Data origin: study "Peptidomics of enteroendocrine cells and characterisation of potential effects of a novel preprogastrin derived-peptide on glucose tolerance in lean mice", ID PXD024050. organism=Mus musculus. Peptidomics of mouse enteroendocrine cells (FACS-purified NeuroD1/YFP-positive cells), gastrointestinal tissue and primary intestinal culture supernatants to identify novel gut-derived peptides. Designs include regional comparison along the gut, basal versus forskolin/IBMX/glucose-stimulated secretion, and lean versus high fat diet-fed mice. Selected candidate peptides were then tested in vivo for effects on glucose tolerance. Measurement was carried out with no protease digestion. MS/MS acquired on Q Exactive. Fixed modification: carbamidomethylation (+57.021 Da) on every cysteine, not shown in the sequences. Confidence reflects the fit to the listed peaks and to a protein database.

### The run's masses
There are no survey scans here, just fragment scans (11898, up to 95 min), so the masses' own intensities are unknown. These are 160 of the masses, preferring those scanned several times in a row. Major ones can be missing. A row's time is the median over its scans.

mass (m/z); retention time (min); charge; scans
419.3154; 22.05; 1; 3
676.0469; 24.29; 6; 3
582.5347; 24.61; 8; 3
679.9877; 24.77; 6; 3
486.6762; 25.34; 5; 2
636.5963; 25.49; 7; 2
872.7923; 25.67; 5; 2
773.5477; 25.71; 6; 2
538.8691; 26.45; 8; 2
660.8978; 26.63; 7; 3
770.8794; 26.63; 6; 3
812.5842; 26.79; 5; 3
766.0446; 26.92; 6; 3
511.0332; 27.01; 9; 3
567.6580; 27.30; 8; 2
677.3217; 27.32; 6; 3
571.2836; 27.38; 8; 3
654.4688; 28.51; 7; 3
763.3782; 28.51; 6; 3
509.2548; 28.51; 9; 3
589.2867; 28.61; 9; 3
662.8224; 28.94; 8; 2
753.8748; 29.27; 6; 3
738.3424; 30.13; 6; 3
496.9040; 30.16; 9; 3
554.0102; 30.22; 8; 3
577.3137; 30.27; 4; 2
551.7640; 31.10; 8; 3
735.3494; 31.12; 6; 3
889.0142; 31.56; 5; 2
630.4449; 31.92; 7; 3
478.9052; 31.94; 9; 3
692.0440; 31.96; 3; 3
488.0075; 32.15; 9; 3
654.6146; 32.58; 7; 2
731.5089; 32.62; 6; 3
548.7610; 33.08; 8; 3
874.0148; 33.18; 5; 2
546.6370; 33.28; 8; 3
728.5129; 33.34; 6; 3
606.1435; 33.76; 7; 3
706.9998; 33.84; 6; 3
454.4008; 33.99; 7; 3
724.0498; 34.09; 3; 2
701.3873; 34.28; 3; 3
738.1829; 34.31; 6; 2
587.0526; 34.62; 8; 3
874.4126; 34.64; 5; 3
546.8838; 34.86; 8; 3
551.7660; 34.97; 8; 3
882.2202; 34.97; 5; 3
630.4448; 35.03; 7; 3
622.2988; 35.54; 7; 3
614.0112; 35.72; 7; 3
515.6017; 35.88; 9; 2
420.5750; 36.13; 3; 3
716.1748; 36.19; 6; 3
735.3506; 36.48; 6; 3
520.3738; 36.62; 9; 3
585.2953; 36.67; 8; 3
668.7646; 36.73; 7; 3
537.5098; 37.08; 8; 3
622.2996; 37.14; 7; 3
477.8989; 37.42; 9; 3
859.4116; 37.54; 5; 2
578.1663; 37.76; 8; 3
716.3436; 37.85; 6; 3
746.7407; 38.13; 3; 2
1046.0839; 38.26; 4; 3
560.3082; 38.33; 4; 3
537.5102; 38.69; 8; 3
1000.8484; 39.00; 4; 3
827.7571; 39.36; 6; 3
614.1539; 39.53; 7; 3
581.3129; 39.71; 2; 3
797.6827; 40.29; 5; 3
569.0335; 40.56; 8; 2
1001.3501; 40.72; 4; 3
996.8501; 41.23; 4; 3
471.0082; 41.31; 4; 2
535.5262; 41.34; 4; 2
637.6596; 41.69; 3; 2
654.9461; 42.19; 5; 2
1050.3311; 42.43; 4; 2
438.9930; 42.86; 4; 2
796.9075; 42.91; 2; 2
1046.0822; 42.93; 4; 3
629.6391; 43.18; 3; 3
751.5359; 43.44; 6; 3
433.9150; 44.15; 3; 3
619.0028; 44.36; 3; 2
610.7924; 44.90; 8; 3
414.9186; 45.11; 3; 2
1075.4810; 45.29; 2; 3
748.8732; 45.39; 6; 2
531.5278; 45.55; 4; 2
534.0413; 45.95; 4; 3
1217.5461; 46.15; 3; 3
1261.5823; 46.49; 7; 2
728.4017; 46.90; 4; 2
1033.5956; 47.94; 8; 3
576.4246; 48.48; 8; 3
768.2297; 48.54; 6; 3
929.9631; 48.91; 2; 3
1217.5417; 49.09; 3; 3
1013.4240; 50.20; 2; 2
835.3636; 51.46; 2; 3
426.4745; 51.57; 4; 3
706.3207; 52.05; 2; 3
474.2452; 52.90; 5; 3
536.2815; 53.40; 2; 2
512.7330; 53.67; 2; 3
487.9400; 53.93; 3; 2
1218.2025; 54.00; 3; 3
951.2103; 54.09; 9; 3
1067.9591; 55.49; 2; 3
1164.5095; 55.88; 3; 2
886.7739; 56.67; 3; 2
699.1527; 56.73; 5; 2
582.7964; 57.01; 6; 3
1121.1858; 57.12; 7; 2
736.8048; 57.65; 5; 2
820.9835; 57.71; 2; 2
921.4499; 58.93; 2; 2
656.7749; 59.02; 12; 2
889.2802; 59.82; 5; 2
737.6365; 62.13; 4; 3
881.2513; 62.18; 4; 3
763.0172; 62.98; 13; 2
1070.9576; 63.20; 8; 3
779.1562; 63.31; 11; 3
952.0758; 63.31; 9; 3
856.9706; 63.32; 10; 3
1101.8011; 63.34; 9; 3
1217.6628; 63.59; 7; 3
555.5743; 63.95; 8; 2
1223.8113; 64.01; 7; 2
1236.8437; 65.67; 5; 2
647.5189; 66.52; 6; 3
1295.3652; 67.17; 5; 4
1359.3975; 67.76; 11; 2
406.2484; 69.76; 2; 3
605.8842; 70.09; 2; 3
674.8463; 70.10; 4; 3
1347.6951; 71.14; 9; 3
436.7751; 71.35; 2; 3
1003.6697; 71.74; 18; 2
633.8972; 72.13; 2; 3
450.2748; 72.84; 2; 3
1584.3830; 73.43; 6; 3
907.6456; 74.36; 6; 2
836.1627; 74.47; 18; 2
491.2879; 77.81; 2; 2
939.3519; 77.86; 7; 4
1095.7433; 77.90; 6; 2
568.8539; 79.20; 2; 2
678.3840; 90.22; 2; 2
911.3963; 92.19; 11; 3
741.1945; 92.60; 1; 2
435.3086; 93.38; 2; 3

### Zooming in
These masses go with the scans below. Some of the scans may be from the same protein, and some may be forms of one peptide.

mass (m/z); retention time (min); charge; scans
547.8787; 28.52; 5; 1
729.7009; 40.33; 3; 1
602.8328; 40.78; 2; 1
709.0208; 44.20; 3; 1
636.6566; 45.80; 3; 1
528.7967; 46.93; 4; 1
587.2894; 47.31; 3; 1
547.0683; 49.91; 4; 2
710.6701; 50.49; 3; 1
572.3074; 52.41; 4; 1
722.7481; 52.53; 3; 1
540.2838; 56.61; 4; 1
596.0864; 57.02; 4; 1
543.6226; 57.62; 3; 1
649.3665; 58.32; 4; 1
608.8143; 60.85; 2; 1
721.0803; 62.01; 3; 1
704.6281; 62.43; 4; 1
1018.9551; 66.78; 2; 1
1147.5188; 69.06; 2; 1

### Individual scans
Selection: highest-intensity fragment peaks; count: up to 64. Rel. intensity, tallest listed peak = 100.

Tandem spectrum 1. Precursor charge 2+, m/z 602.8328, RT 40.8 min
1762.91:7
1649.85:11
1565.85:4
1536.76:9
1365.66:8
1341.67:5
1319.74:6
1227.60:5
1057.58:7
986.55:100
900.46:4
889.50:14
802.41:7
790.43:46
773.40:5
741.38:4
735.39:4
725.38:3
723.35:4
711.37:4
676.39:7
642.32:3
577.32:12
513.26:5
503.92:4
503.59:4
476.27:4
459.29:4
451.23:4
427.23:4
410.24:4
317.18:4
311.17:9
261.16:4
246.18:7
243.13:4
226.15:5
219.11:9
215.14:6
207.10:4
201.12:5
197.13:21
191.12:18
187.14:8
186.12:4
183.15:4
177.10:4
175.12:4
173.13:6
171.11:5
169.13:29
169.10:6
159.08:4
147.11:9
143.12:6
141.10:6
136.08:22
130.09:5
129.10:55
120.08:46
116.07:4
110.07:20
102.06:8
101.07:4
Matched peaks: immonium E 102.06, immonium F 120.08, y1-H2O 129.10, y1-NH3 130.09, AP-CO internal 141.10, y1 147.11, AP internal 169.10, PV-CO internal 169.13, VT-CO internal 173.13, a2 191.12, PV internal 197.13, VT internal 201.12, b2 219.11, y2 246.18, PVN internal 311.17, PVNV internal 410.24, y4 476.27, y5 577.32, y6 676.39, b7-H2O 711.37, y7-NH3 773.40, y7 790.43, y8 889.50, y9 986.55, y10 1057.58
First choice: FAPVNVTTEVK, probability 0.99

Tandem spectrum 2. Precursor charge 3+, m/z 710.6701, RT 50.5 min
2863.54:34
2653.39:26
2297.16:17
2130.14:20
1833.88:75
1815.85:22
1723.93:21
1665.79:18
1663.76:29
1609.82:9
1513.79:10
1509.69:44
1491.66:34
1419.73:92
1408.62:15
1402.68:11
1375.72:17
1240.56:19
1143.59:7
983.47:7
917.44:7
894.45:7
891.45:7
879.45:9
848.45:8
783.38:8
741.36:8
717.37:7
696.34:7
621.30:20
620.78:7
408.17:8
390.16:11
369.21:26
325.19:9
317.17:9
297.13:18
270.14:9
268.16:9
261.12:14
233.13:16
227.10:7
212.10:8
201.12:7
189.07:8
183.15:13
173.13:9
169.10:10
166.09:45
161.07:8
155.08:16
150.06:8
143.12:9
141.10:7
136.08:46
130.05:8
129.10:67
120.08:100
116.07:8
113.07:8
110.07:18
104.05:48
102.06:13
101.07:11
Matched peaks: immonium Q 101.07, immonium E 102.06, immonium M 104.05, immonium F 120.08, immonium Y 136.08, PA-CO internal 141.10, PG internal 155.08, GM-CO internal 161.07, y1 166.09, PA internal 169.10, GM internal 189.07, PGL internal 268.16, PAT internal 270.14, y2 297.13, PGLG internal 325.19, TPGL internal 369.21, b3-NH3 390.16, b9++ 620.78, y6 621.30, b16++ 917.44, b9 1240.56, b11 1408.62, b12-H2O 1491.66, b12 1509.69, b14 1663.76, b16-H2O 1815.85, b16 1833.88
First choice: YDKQREEYQPATPGLGMF, probability 0.90

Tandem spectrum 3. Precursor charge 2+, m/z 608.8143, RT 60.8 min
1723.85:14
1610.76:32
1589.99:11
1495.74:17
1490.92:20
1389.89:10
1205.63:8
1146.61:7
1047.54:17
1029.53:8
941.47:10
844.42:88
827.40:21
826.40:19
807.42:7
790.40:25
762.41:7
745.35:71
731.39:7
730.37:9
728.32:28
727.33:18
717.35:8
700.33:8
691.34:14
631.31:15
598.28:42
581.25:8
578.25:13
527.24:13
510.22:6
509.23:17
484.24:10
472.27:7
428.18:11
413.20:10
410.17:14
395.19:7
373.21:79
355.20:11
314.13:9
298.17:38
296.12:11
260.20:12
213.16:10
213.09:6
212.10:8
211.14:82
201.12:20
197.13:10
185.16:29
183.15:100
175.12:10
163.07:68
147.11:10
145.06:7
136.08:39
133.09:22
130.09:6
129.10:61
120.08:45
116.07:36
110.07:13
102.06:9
Matched peaks: immonium F 120.08, y2-H2O 145.06, y2 163.07, PI-CO internal 183.15, VP internal 197.13, TV internal 201.12, PI internal 211.14, b2 212.10, PD internal 213.09, PDT-H2O internal 296.12, PIS internal 298.17, PDT internal 314.13, y4-H2O 355.20, y4 373.21, b4-H2O 410.17, PDTV internal 413.20, b4 428.18, y5 472.27, PDTVA internal 484.24, b5-H2O 509.23, b5-NH3 510.22, b5 527.24, b6-NH3 581.25, b6 598.28, PDTVAF internal 631.31, a7 717.35, b7-H2O 727.33, b7-NH3 728.32, b7 745.35, b8-H2O 826.40, b8-NH3 827.40, b8 844.42, b9 941.47
First choice: NPDTVAFVPISG, probability 0.99

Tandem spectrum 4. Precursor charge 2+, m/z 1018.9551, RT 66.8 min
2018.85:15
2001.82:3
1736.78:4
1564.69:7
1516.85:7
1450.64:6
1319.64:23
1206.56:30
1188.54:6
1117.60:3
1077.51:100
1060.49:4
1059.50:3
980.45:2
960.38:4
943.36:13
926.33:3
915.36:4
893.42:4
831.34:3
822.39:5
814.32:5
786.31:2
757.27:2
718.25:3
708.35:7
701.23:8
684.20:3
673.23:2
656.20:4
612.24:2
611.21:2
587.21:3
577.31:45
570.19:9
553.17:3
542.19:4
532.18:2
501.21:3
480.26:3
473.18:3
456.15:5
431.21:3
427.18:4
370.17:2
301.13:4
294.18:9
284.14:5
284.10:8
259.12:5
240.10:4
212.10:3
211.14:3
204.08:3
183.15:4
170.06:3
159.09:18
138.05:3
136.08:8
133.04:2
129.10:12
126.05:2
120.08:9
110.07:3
Matched peaks: immonium F 120.08, y1-H2O 129.10, immonium W 159.09, b2-NH3 284.10, PW internal 284.14, y2 294.18, b2 301.13, PSAN internal 370.17, PWF internal 431.21, b4-NH3 456.15, b4 473.18, y3 480.26, PSANM internal 501.21, b5-NH3 570.19, y4 577.31, b5 587.21, b6-NH3 701.23, y5 708.35, b6 718.25, b7-NH3 814.32, y6 822.39, b7 831.34, y7 893.42, b8-NH3 943.36, b8 960.38, y8 980.45, y9-H2O 1059.50, y9-NH3 1060.49, y9 1077.51, y10-H2O 1188.54, y10 1206.56, y11 1319.64, y13 1564.69, y15 1736.78
First choice: WNGDNMLEPSANMPWFK, probability 0.99

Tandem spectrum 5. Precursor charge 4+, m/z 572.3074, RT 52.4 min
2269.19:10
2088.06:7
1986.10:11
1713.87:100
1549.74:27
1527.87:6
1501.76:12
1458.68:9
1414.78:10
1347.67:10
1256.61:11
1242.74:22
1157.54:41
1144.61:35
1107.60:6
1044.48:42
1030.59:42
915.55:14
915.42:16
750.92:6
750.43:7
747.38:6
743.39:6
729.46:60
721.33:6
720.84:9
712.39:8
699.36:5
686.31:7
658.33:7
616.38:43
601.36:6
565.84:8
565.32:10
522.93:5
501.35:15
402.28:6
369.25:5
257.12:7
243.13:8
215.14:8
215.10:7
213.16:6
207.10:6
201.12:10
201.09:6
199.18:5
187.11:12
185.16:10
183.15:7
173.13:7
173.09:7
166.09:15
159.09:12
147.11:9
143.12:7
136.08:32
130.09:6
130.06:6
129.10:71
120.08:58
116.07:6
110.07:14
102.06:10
Matched peaks: immonium E 102.06, immonium H 110.07, b3-H2O++ 120.08, y1-H2O 129.10, y1-NH3 130.09, immonium Y 136.08, y1 147.11, AE-CO internal 173.09, LV-CO internal 185.16, SV internal 187.11, AE internal 201.09, LV internal 213.16, VD internal 215.10, EL-CO internal 215.14, EL internal 243.13, y3 402.28, y4 501.35, y10++ 565.32, y5 616.38, b6 658.33, b14-H2O++ 720.84, b14-NH3++ 721.33, y6 729.46, y14++ 750.43, b9 915.42, y8 915.55, y9 1030.59, b10 1044.48, b11 1157.54, y11 1242.74, b12 1256.61, b14 1458.68
First choice: AKGHYTEGAELVDSVLDVVRK, probability 0.99

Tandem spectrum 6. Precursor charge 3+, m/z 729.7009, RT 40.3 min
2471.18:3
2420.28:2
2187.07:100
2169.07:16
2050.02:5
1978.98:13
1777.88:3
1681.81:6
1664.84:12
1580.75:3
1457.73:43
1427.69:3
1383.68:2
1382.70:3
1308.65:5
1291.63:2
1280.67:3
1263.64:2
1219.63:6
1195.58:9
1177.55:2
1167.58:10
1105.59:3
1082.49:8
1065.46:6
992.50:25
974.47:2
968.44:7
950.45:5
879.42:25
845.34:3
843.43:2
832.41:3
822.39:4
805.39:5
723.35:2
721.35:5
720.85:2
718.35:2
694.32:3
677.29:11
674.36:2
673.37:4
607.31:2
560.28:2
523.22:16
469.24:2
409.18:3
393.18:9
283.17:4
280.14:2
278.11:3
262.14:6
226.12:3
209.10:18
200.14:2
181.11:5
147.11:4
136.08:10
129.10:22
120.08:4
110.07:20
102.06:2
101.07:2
Matched peaks: immonium E 102.06, immonium H 110.07, y1-H2O 129.10, immonium Y 136.08, y1 147.11, a2 181.11, b2 209.10, y2 262.14, YN internal 278.11, b3 280.14, PGK internal 283.17, y3 393.18, b4 409.18, b5 523.22, PGKYN internal 560.28, y5 607.31, b7 677.29, y6 721.35, b8 805.39, y7 822.39, b16-H2O++ 832.41, y8 879.42, b9-H2O 950.45, b9 968.44, y9 992.50, b10-NH3 1065.46, b10 1082.49, y10 1105.59, a11 1167.58, b11-H2O 1177.55, b11 1195.58, y11 1219.63, a12 1280.67, b12-NH3 1291.63, b12 1308.65, y12 1382.70, b15 1580.75, y15 1664.84, b16 1681.81, b17-NH3 1777.88, y18 1978.98, y19 2050.02, parent 2187.07
First choice: HAAENPGKYNILGTNTIMDK, probability 0.99

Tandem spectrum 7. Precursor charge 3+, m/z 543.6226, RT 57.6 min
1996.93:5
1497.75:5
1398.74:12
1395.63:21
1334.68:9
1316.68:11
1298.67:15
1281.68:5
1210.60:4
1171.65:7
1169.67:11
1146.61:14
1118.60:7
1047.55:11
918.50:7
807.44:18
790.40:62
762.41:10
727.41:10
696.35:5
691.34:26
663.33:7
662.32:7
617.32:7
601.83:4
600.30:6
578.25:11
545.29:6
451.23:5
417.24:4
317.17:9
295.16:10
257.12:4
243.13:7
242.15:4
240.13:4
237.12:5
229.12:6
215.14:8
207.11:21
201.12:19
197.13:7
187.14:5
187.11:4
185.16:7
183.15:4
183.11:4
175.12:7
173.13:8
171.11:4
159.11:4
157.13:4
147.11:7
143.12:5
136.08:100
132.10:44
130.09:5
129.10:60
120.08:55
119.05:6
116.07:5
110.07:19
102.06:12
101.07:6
Matched peaks: immonium E 102.06, y1 132.10, immonium Y 136.08, y2 295.16, b4 578.25, b10++ 617.32, b5 691.34, a6 762.41, b6 790.40, b7 918.50, b8 1047.55, b9 1146.61, b11-H2O 1316.68, b11 1334.68, b12 1497.75
First choice: RYEEIVKEVSTYI, probability 0.99

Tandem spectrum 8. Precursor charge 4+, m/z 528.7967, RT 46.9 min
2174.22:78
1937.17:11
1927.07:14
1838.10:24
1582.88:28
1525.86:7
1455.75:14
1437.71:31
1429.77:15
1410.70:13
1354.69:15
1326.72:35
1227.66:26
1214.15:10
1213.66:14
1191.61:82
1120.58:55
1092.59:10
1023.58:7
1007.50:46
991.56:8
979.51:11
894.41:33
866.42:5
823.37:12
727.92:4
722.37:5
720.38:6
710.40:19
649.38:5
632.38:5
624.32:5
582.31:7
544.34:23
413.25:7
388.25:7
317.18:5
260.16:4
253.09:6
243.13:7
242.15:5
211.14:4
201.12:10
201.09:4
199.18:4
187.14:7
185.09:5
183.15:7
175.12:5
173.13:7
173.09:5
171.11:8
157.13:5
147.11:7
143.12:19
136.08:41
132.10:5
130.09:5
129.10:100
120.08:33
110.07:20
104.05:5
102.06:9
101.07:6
Matched peaks: immonium Q 101.07, immonium E 102.06, immonium H 110.07, y1 132.10, immonium Y 136.08, y2-H2O 242.15, y2-NH3 243.13, y2 260.16, y3 388.25, GVKQ internal 413.25, y5 544.34, b7 823.37, a8 866.42, b8 894.41, b9 1007.50, a10 1092.59, b10 1120.58, b11 1191.61, b12 1354.69, b13-H2O 1437.71
First choice: NGQTREHALLAYTLGVKQL, probability 0.99

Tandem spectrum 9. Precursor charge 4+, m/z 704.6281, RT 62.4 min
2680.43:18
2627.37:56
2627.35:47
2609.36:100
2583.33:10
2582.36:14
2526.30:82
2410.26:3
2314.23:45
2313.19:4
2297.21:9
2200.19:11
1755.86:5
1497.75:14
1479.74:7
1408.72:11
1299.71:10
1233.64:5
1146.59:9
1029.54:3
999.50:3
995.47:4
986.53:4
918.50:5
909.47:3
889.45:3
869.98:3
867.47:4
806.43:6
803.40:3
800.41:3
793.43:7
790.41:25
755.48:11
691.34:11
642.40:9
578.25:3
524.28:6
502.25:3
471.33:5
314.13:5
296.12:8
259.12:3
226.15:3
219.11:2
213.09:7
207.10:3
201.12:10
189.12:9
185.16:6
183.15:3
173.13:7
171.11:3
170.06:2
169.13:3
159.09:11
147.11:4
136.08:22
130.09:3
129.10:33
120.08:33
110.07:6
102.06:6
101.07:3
Relative to scan 7, this peptide measures about 1186.64 Da heavier. The peaks in common include scan 7's b4, b5, b6, b7 and b12.
Matched peaks: immonium E 102.06, immonium Y 136.08, y2-H2O 171.11, TV-CO internal 173.13, y2 189.12, TV internal 201.12, PD internal 213.09, PDT-H2O internal 296.12, PDT internal 314.13, y5 502.25, b8++ 524.28, b4 578.25, b5 691.34, b6 790.41, b14++ 869.98, b23+++ 909.47, b7 918.50, b8-H2O 1029.54, b10 1233.64, b12-H2O 1479.74, b12 1497.75, b18 2200.19, b19-NH3 2297.21, b19 2314.23, b21 2526.30, b22-H2O 2609.36, b22 2627.37
First choice: RYEEIVKEVSTYIKKIGYNPDTVA, probability 0.99

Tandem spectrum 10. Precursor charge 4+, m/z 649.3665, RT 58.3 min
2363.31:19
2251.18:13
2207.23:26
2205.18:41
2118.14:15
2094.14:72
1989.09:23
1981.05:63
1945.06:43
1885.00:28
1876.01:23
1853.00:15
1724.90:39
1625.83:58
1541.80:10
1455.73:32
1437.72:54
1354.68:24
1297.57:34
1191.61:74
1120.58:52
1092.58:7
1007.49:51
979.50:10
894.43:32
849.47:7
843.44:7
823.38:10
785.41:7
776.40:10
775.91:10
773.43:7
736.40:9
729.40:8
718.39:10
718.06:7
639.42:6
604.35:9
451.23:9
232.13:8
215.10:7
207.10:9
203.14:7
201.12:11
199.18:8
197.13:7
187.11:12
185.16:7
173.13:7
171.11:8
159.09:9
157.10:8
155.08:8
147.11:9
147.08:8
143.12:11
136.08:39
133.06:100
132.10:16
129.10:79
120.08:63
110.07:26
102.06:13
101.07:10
Relative to scan 8, this peptide measures about 482.28 Da heavier. The peaks in common include that scan's b7, b8, b9, b10, b11 and b12.
Matched peaks: immonium E 102.06, immonium H 110.07, GV-CO internal 129.10, y1 133.06, immonium Y 136.08, LG-CO internal 143.12, GV internal 157.10, LG internal 171.11, y2-NH3 215.10, y2 232.13, EHAL internal 451.23, b20+++ 736.40, b14-H2O++ 775.91, b14-NH3++ 776.40, b7 823.38, b8 894.43, a9 979.50, b9 1007.49, a10 1092.58, b10 1120.58, b11 1191.61, b12 1354.68, b13-H2O 1437.72, b13 1455.73, b15 1625.83, b16 1724.90, b17 1853.00, b18 1981.05, b19 2094.14, b20 2207.23, b22 2363.31
First choice: NGQTREHALLAYTLGVKQLIVGVN, probability 0.99

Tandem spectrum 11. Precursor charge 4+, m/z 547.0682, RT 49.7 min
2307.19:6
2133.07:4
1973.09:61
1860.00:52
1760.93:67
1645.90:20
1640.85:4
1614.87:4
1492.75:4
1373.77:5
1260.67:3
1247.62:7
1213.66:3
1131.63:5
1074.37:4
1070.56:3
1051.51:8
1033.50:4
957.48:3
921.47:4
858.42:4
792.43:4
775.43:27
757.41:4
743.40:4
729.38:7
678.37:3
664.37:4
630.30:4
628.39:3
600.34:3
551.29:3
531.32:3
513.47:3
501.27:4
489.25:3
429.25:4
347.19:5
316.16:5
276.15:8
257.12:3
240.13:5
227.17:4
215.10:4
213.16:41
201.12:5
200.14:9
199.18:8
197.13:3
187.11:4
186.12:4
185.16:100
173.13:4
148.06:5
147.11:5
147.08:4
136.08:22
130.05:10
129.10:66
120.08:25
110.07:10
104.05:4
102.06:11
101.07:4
Matched peaks: immonium E 102.06, immonium F 120.08, y1-H2O 130.05, y1 148.06, a2 185.16, GK internal 186.12, VD-CO internal 187.11, II-CO internal 199.18, AK internal 200.14, b2 213.16, VD internal 215.10, II internal 227.17, y2 276.15, PFA internal 316.16, y3 347.19, PFAI internal 429.25, y5 531.32, y6 678.37, y7 775.43, y10 1131.63, y11 1260.67, y12 1373.77, y15 1645.90, y16 1760.93, y17 1860.00, y18 1973.09
First choice: VIIVDSGKIEVEKPFAIAKE, probability 0.99

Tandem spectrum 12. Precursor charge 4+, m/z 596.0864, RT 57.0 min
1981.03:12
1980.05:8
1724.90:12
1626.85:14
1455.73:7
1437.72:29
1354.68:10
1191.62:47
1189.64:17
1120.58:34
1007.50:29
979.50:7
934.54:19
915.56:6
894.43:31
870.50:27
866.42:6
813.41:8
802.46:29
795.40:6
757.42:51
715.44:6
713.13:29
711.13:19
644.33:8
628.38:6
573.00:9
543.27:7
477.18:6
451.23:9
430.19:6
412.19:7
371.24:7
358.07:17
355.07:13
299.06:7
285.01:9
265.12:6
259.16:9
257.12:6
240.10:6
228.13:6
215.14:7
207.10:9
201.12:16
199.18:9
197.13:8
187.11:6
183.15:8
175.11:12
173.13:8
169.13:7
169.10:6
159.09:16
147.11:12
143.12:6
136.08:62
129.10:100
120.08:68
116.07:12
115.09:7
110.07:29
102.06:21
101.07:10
Compared with scan 10, the neutral mass is about 213.12 Da lighter. The peaks in common include that scan's b8, b9, b10, b11, b12, b13, b16 and b18.
Matched peaks: immonium Q 101.07, immonium E 102.06, immonium H 110.07, immonium Y 136.08, y2 175.11, b7++ 412.19, EHAL internal 451.23, b15++ 813.41, a8 866.42, b8 894.43, a9 979.50, b9 1007.50, b10 1120.58, b11 1191.62, b12 1354.68, b13-H2O 1437.72, b13 1455.73, b16 1724.90, b18 1981.03
First choice: NGQTREHALLAYTLGVKQLIVG, probability 0.99

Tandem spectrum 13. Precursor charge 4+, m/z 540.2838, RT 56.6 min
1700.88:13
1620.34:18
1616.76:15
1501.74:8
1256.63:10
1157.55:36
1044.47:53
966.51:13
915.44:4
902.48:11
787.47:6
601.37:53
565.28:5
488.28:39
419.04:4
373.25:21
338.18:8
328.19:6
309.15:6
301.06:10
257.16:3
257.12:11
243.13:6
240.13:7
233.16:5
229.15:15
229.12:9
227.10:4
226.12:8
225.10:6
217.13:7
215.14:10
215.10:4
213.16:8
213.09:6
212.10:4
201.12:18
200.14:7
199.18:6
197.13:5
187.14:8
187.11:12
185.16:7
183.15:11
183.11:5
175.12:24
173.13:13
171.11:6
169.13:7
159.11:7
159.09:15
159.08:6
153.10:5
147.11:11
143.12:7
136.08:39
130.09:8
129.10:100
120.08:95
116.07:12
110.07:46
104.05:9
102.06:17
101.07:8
Relative to scan 5, the neutral mass is about 128.09 Da lighter. Recurring here: scan 5's b9, b10, b11 and b12. Moved by the same mass: that scan's y4 to 373.25 (y3 here), y5 to 488.28 (y4 here), y6 to 601.37 (y5 here), y8 to 787.47 (y7 here), y9 to 902.48 (y8 here).
Matched peaks: immonium E 102.06, immonium H 110.07, b3-H2O++ 120.08, immonium Y 136.08, SV-CO internal 159.11, y1 175.12, b2-NH3 183.11, LV-CO internal 185.16, SV internal 187.11, b2 200.14, LD-CO internal 201.12, LV internal 213.16, VD internal 215.10, EL-CO internal 215.14, LD internal 229.12, b3-NH3 240.13, EL internal 243.13, b3 257.16, LVD internal 328.19, y3 373.25, y4 488.28, y5 601.37, y7 787.47, y8 902.48, b9 915.44, b10 1044.47, b11 1157.55, b12 1256.63
First choice: AKGHYTEGAELVDSVLDVVR, probability 0.98

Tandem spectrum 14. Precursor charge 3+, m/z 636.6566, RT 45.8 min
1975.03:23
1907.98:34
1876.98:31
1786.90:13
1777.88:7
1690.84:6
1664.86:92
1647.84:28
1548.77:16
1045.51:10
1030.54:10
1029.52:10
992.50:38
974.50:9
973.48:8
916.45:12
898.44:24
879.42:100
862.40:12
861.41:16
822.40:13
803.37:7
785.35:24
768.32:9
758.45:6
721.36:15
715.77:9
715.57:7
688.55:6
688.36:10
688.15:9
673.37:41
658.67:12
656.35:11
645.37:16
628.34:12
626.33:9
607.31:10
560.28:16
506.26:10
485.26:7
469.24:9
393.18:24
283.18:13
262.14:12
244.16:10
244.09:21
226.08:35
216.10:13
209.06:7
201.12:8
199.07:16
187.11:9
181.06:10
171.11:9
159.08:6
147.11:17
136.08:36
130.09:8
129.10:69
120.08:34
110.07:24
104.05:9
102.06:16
Against scan 6, this peptide measures about 279.13 Da lighter. Shared peaks include that scan's y2, y3, y5, y6, y7, y8, y9 and y15. Moved by the same mass: scan 6's b5 to 244.09 (b2 here), b10 to 803.37 (b7 here), b11 to 916.45 (b8 here).
Matched peaks: a1 102.06, immonium M 104.05, y1-H2O 129.10, y1-NH3 130.09, immonium Y 136.08, y1 147.11, GT internal 159.08, LG internal 171.11, a2 216.10, b2-H2O 226.08, b2 244.09, y2 262.14, PGK internal 283.18, y3 393.18, y4 506.26, PGKYN internal 560.28, y5 607.31, PGKYNI internal 673.37, y6 721.36, b7-H2O 785.35, b7 803.37, y7 822.40, y8-H2O 861.41, y8 879.42, b8-H2O 898.44, b8 916.45, y9-H2O 974.50, y9 992.50, y15-NH3 1647.84, y15 1664.86
First choice: ENPGKYNILGTNTIMDK, probability 0.99

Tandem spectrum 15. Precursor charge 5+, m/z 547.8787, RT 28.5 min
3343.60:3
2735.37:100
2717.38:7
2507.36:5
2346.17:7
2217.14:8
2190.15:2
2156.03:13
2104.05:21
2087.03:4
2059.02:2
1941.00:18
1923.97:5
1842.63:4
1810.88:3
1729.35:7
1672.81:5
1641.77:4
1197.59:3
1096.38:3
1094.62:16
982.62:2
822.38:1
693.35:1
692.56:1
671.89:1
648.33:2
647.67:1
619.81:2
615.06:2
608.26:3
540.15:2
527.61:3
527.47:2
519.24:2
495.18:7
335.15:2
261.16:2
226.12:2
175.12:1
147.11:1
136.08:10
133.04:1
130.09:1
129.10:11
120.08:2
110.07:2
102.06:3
Matched peaks: immonium E 102.06, immonium H 110.07, immonium F 120.08, y1-H2O 129.10, y1-NH3 130.09, immonium Y 136.08, y1 147.11, y2 261.16, y4 519.24, b16+++ 647.67, b9 1094.62, y13 1641.77, b16-NH3 1923.97, b16 1941.00, b17-NH3 2087.03, b17 2104.05, b18 2217.14, b19 2346.17, parent 2735.37
First choice: RGVKRPREDHGRGYFEYIEENK, probability 0.90

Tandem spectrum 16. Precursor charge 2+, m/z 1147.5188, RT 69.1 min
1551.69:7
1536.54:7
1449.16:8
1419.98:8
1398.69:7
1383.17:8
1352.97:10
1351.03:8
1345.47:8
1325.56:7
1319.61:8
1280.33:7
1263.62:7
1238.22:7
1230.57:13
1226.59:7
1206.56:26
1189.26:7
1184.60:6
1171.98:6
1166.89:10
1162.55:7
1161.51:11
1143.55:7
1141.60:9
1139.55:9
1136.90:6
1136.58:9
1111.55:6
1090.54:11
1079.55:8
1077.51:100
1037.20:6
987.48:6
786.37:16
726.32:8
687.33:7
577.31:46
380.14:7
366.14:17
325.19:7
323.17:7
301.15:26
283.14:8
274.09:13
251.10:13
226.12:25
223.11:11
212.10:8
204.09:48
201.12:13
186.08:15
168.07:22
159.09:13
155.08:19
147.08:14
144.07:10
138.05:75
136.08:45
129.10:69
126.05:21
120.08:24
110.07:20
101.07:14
Relative to scan 4, the neutral mass is about 257.13 Da heavier. Shared peaks include that scan's y4, y9 and y10.
Matched peaks: immonium F 120.08, y1-H2O 129.10, immonium W 159.09, b2 201.12, y4 577.31, y9 1077.51, y10 1206.56
First choice: ISGWNGDNMLEPSANMPWFK, probability 0.60 or other, probability 0.40

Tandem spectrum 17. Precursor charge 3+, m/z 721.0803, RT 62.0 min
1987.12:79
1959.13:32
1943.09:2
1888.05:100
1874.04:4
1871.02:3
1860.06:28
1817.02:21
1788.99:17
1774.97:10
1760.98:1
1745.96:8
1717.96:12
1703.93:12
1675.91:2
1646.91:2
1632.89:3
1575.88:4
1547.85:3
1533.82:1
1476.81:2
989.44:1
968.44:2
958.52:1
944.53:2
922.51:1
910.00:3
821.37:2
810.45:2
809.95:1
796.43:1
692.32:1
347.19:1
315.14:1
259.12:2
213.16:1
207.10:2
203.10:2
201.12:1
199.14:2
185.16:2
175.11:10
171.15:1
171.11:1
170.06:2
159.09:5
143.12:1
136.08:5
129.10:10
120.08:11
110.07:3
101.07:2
Matched peaks: immonium Q 101.07, GL-CO internal 143.12, immonium W 159.09, GL internal 171.11, VV-CO internal 171.15, y2 175.11, LV-CO internal 185.16, VV internal 199.14, LV internal 213.16, b17++ 944.53, b12 1476.81, b13 1575.88, b14 1632.89, b15 1745.96, b16 1817.02, a17 1860.06, b17-NH3 1871.02, b17 1888.05, a18 1959.13, b18 1987.12
First choice: [Gln->pyro-Glu]-QQASERRLKPWLVGLAAVVG, probability 0.90

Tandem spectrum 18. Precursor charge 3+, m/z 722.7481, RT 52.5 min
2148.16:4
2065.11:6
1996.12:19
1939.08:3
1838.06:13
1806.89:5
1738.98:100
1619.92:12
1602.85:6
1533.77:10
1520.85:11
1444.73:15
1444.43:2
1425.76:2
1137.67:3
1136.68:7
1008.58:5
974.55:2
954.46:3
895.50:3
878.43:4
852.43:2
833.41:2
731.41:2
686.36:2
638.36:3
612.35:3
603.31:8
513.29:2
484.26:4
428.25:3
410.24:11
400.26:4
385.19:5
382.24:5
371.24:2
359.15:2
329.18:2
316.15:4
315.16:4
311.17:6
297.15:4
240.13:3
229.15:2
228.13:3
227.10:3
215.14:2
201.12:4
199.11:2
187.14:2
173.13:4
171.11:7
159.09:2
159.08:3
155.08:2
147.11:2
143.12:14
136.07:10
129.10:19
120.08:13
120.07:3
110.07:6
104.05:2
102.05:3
Matched peaks: y1-H2O 102.05, immonium M 104.05, y1 120.07, a2 143.12, PG internal 155.08, GT internal 159.08, b2 171.11, y2-H2O 201.12, b3 228.13, b4-H2O 311.17, b4 329.18, PGMV internal 385.19, a5 400.26, b5-H2O 410.24, b5 428.25, PGMVV internal 484.26, y6 603.31, PVGRVE internal 638.36, y7 731.41, b20++ 974.55, y17 1738.98, y18 1838.06, y19 1939.08, y20 1996.12
First choice: GIGTVPVGRVETGVLKPGMVVT, probability 0.90

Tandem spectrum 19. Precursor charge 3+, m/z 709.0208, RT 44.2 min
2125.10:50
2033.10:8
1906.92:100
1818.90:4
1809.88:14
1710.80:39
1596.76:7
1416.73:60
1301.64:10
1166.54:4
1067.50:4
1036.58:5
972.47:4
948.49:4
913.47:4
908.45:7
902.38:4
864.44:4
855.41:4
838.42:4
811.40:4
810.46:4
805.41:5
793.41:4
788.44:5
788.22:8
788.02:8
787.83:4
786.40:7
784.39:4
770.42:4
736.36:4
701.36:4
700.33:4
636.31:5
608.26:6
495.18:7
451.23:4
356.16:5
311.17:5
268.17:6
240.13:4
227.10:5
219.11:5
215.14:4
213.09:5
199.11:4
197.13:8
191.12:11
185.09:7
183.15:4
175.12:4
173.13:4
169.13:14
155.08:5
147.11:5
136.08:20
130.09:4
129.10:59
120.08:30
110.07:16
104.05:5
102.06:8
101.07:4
Compared with scan 1, this peptide measures about 920.39 Da heavier. Shared peaks include that scan's b2. Moved by the same mass: that scan's y1 to 1067.50 (y9 here), y6 to 1596.76 (y14 here), y7 to 1710.80 (y15 here), y8 to 1809.88 (y16 here).
Matched peaks: immonium E 102.06, immonium M 104.05, immonium H 110.07, immonium F 120.08, a2 191.12, b2 219.11, APV internal 268.17, PVN internal 311.17, y3 356.16, y17+++ 636.31, y9 1067.50, y14 1596.76, y15 1710.80, y16 1809.88, b17 1906.92
First choice: FAPVNVTTEVKSVEMHHEA, probability 0.90

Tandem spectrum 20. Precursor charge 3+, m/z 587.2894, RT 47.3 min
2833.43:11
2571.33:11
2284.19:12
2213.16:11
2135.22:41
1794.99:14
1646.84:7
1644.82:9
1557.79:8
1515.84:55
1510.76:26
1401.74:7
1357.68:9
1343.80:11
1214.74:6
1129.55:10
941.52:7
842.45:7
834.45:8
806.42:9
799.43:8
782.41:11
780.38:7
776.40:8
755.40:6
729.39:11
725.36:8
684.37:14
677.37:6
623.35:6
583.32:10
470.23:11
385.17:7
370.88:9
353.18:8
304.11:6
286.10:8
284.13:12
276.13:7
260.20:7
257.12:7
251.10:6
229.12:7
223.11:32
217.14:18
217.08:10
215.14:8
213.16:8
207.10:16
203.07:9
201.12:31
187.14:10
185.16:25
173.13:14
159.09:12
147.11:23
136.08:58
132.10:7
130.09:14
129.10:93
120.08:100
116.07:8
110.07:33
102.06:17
Matched peaks: immonium E 102.06, immonium H 110.07, immonium Y 136.08, b2 203.07, y2 284.13, b3-H2O 286.10, b3 304.11, b4-H2O 385.17, y4 470.23, y5 583.32, y6 684.37, y7 755.40, y12 1357.68, y14 1557.79
First choice: SDTVVEPYNATLSVHQ, probability 0.99

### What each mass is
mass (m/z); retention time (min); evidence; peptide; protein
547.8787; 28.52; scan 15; RGVKRPREDHGRGYFEYIEENK; Hnrnpu
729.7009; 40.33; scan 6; HAAENPGKYNILGTNTIMDK; Hnrnpu
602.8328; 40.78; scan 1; FAPVNVTTEVK; Eef1a1
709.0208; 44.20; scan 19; FAPVNVTTEVKSVEMHHEA; Eef1a1
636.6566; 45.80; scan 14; ENPGKYNILGTNTIMDK; Hnrnpu
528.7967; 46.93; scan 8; NGQTREHALLAYTLGVKQL; Eef1a1 (or a close relative)
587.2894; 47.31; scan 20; SDTVVEPYNATLSVHQ; Tubb4b (or a close relative)
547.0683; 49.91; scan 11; VIIVDSGKIEVEKPFAIAKE; Ppib
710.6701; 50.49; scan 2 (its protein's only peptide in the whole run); YDKQREEYQPATPGLGMF; Tmed9 (rests on one peptide)
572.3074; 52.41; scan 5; AKGHYTEGAELVDSVLDVVRK; Tubb4b (or a close relative)
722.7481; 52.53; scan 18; GIGTVPVGRVETGVLKPGMVVT; Eef1a1
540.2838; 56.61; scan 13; AKGHYTEGAELVDSVLDVVR; Tubb4b (or a close relative)
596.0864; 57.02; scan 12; NGQTREHALLAYTLGVKQLIVG; Eef1a1 (or a close relative)
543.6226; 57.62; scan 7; RYEEIVKEVSTYI; Eef1a1
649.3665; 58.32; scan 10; NGQTREHALLAYTLGVKQLIVGVN; Eef1a1 (or a close relative)
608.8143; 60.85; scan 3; NPDTVAFVPISG; Eef1a1
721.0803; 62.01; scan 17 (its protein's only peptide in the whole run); [Gln->pyro-Glu]-QQASERRLKPWLVGLAAVVG; Smim24 (rests on one peptide)
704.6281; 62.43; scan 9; RYEEIVKEVSTYIKKIGYNPDTVA; Eef1a1
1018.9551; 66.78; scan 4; WNGDNMLEPSANMPWFK; Eef1a1
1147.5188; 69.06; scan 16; ISGWNGDNMLEPSANMPWFK (uncertain); Eef1a1, if the peptide is right

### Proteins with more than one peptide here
- Scans 1, 3, 4, 7, 8, 9, 10, 12, 18 and 19: 10 peptides of Elongation factor 1-alpha 1 (Eef1a1, P10126). These scans cover residues 130-153, 166-212 and 258-298 of its 462 residues. 3 of the peptides could also come from a close relative. Scan 16 may belong here too.
- Scans 5, 13 and 20: 3 peptides of Tubulin beta-4B chain (Tubb4b, P68372). These scans cover residues 102-122 and 176-191 of its 445 residues. Each could also come from a close relative.
- Scans 6, 14 and 15: 3 peptides of Heterogeneous nuclear ribonucleoprotein U (Hnrnpu, Q8VEK3). These scans cover residues 220-241 and 493-512 of its 800 residues.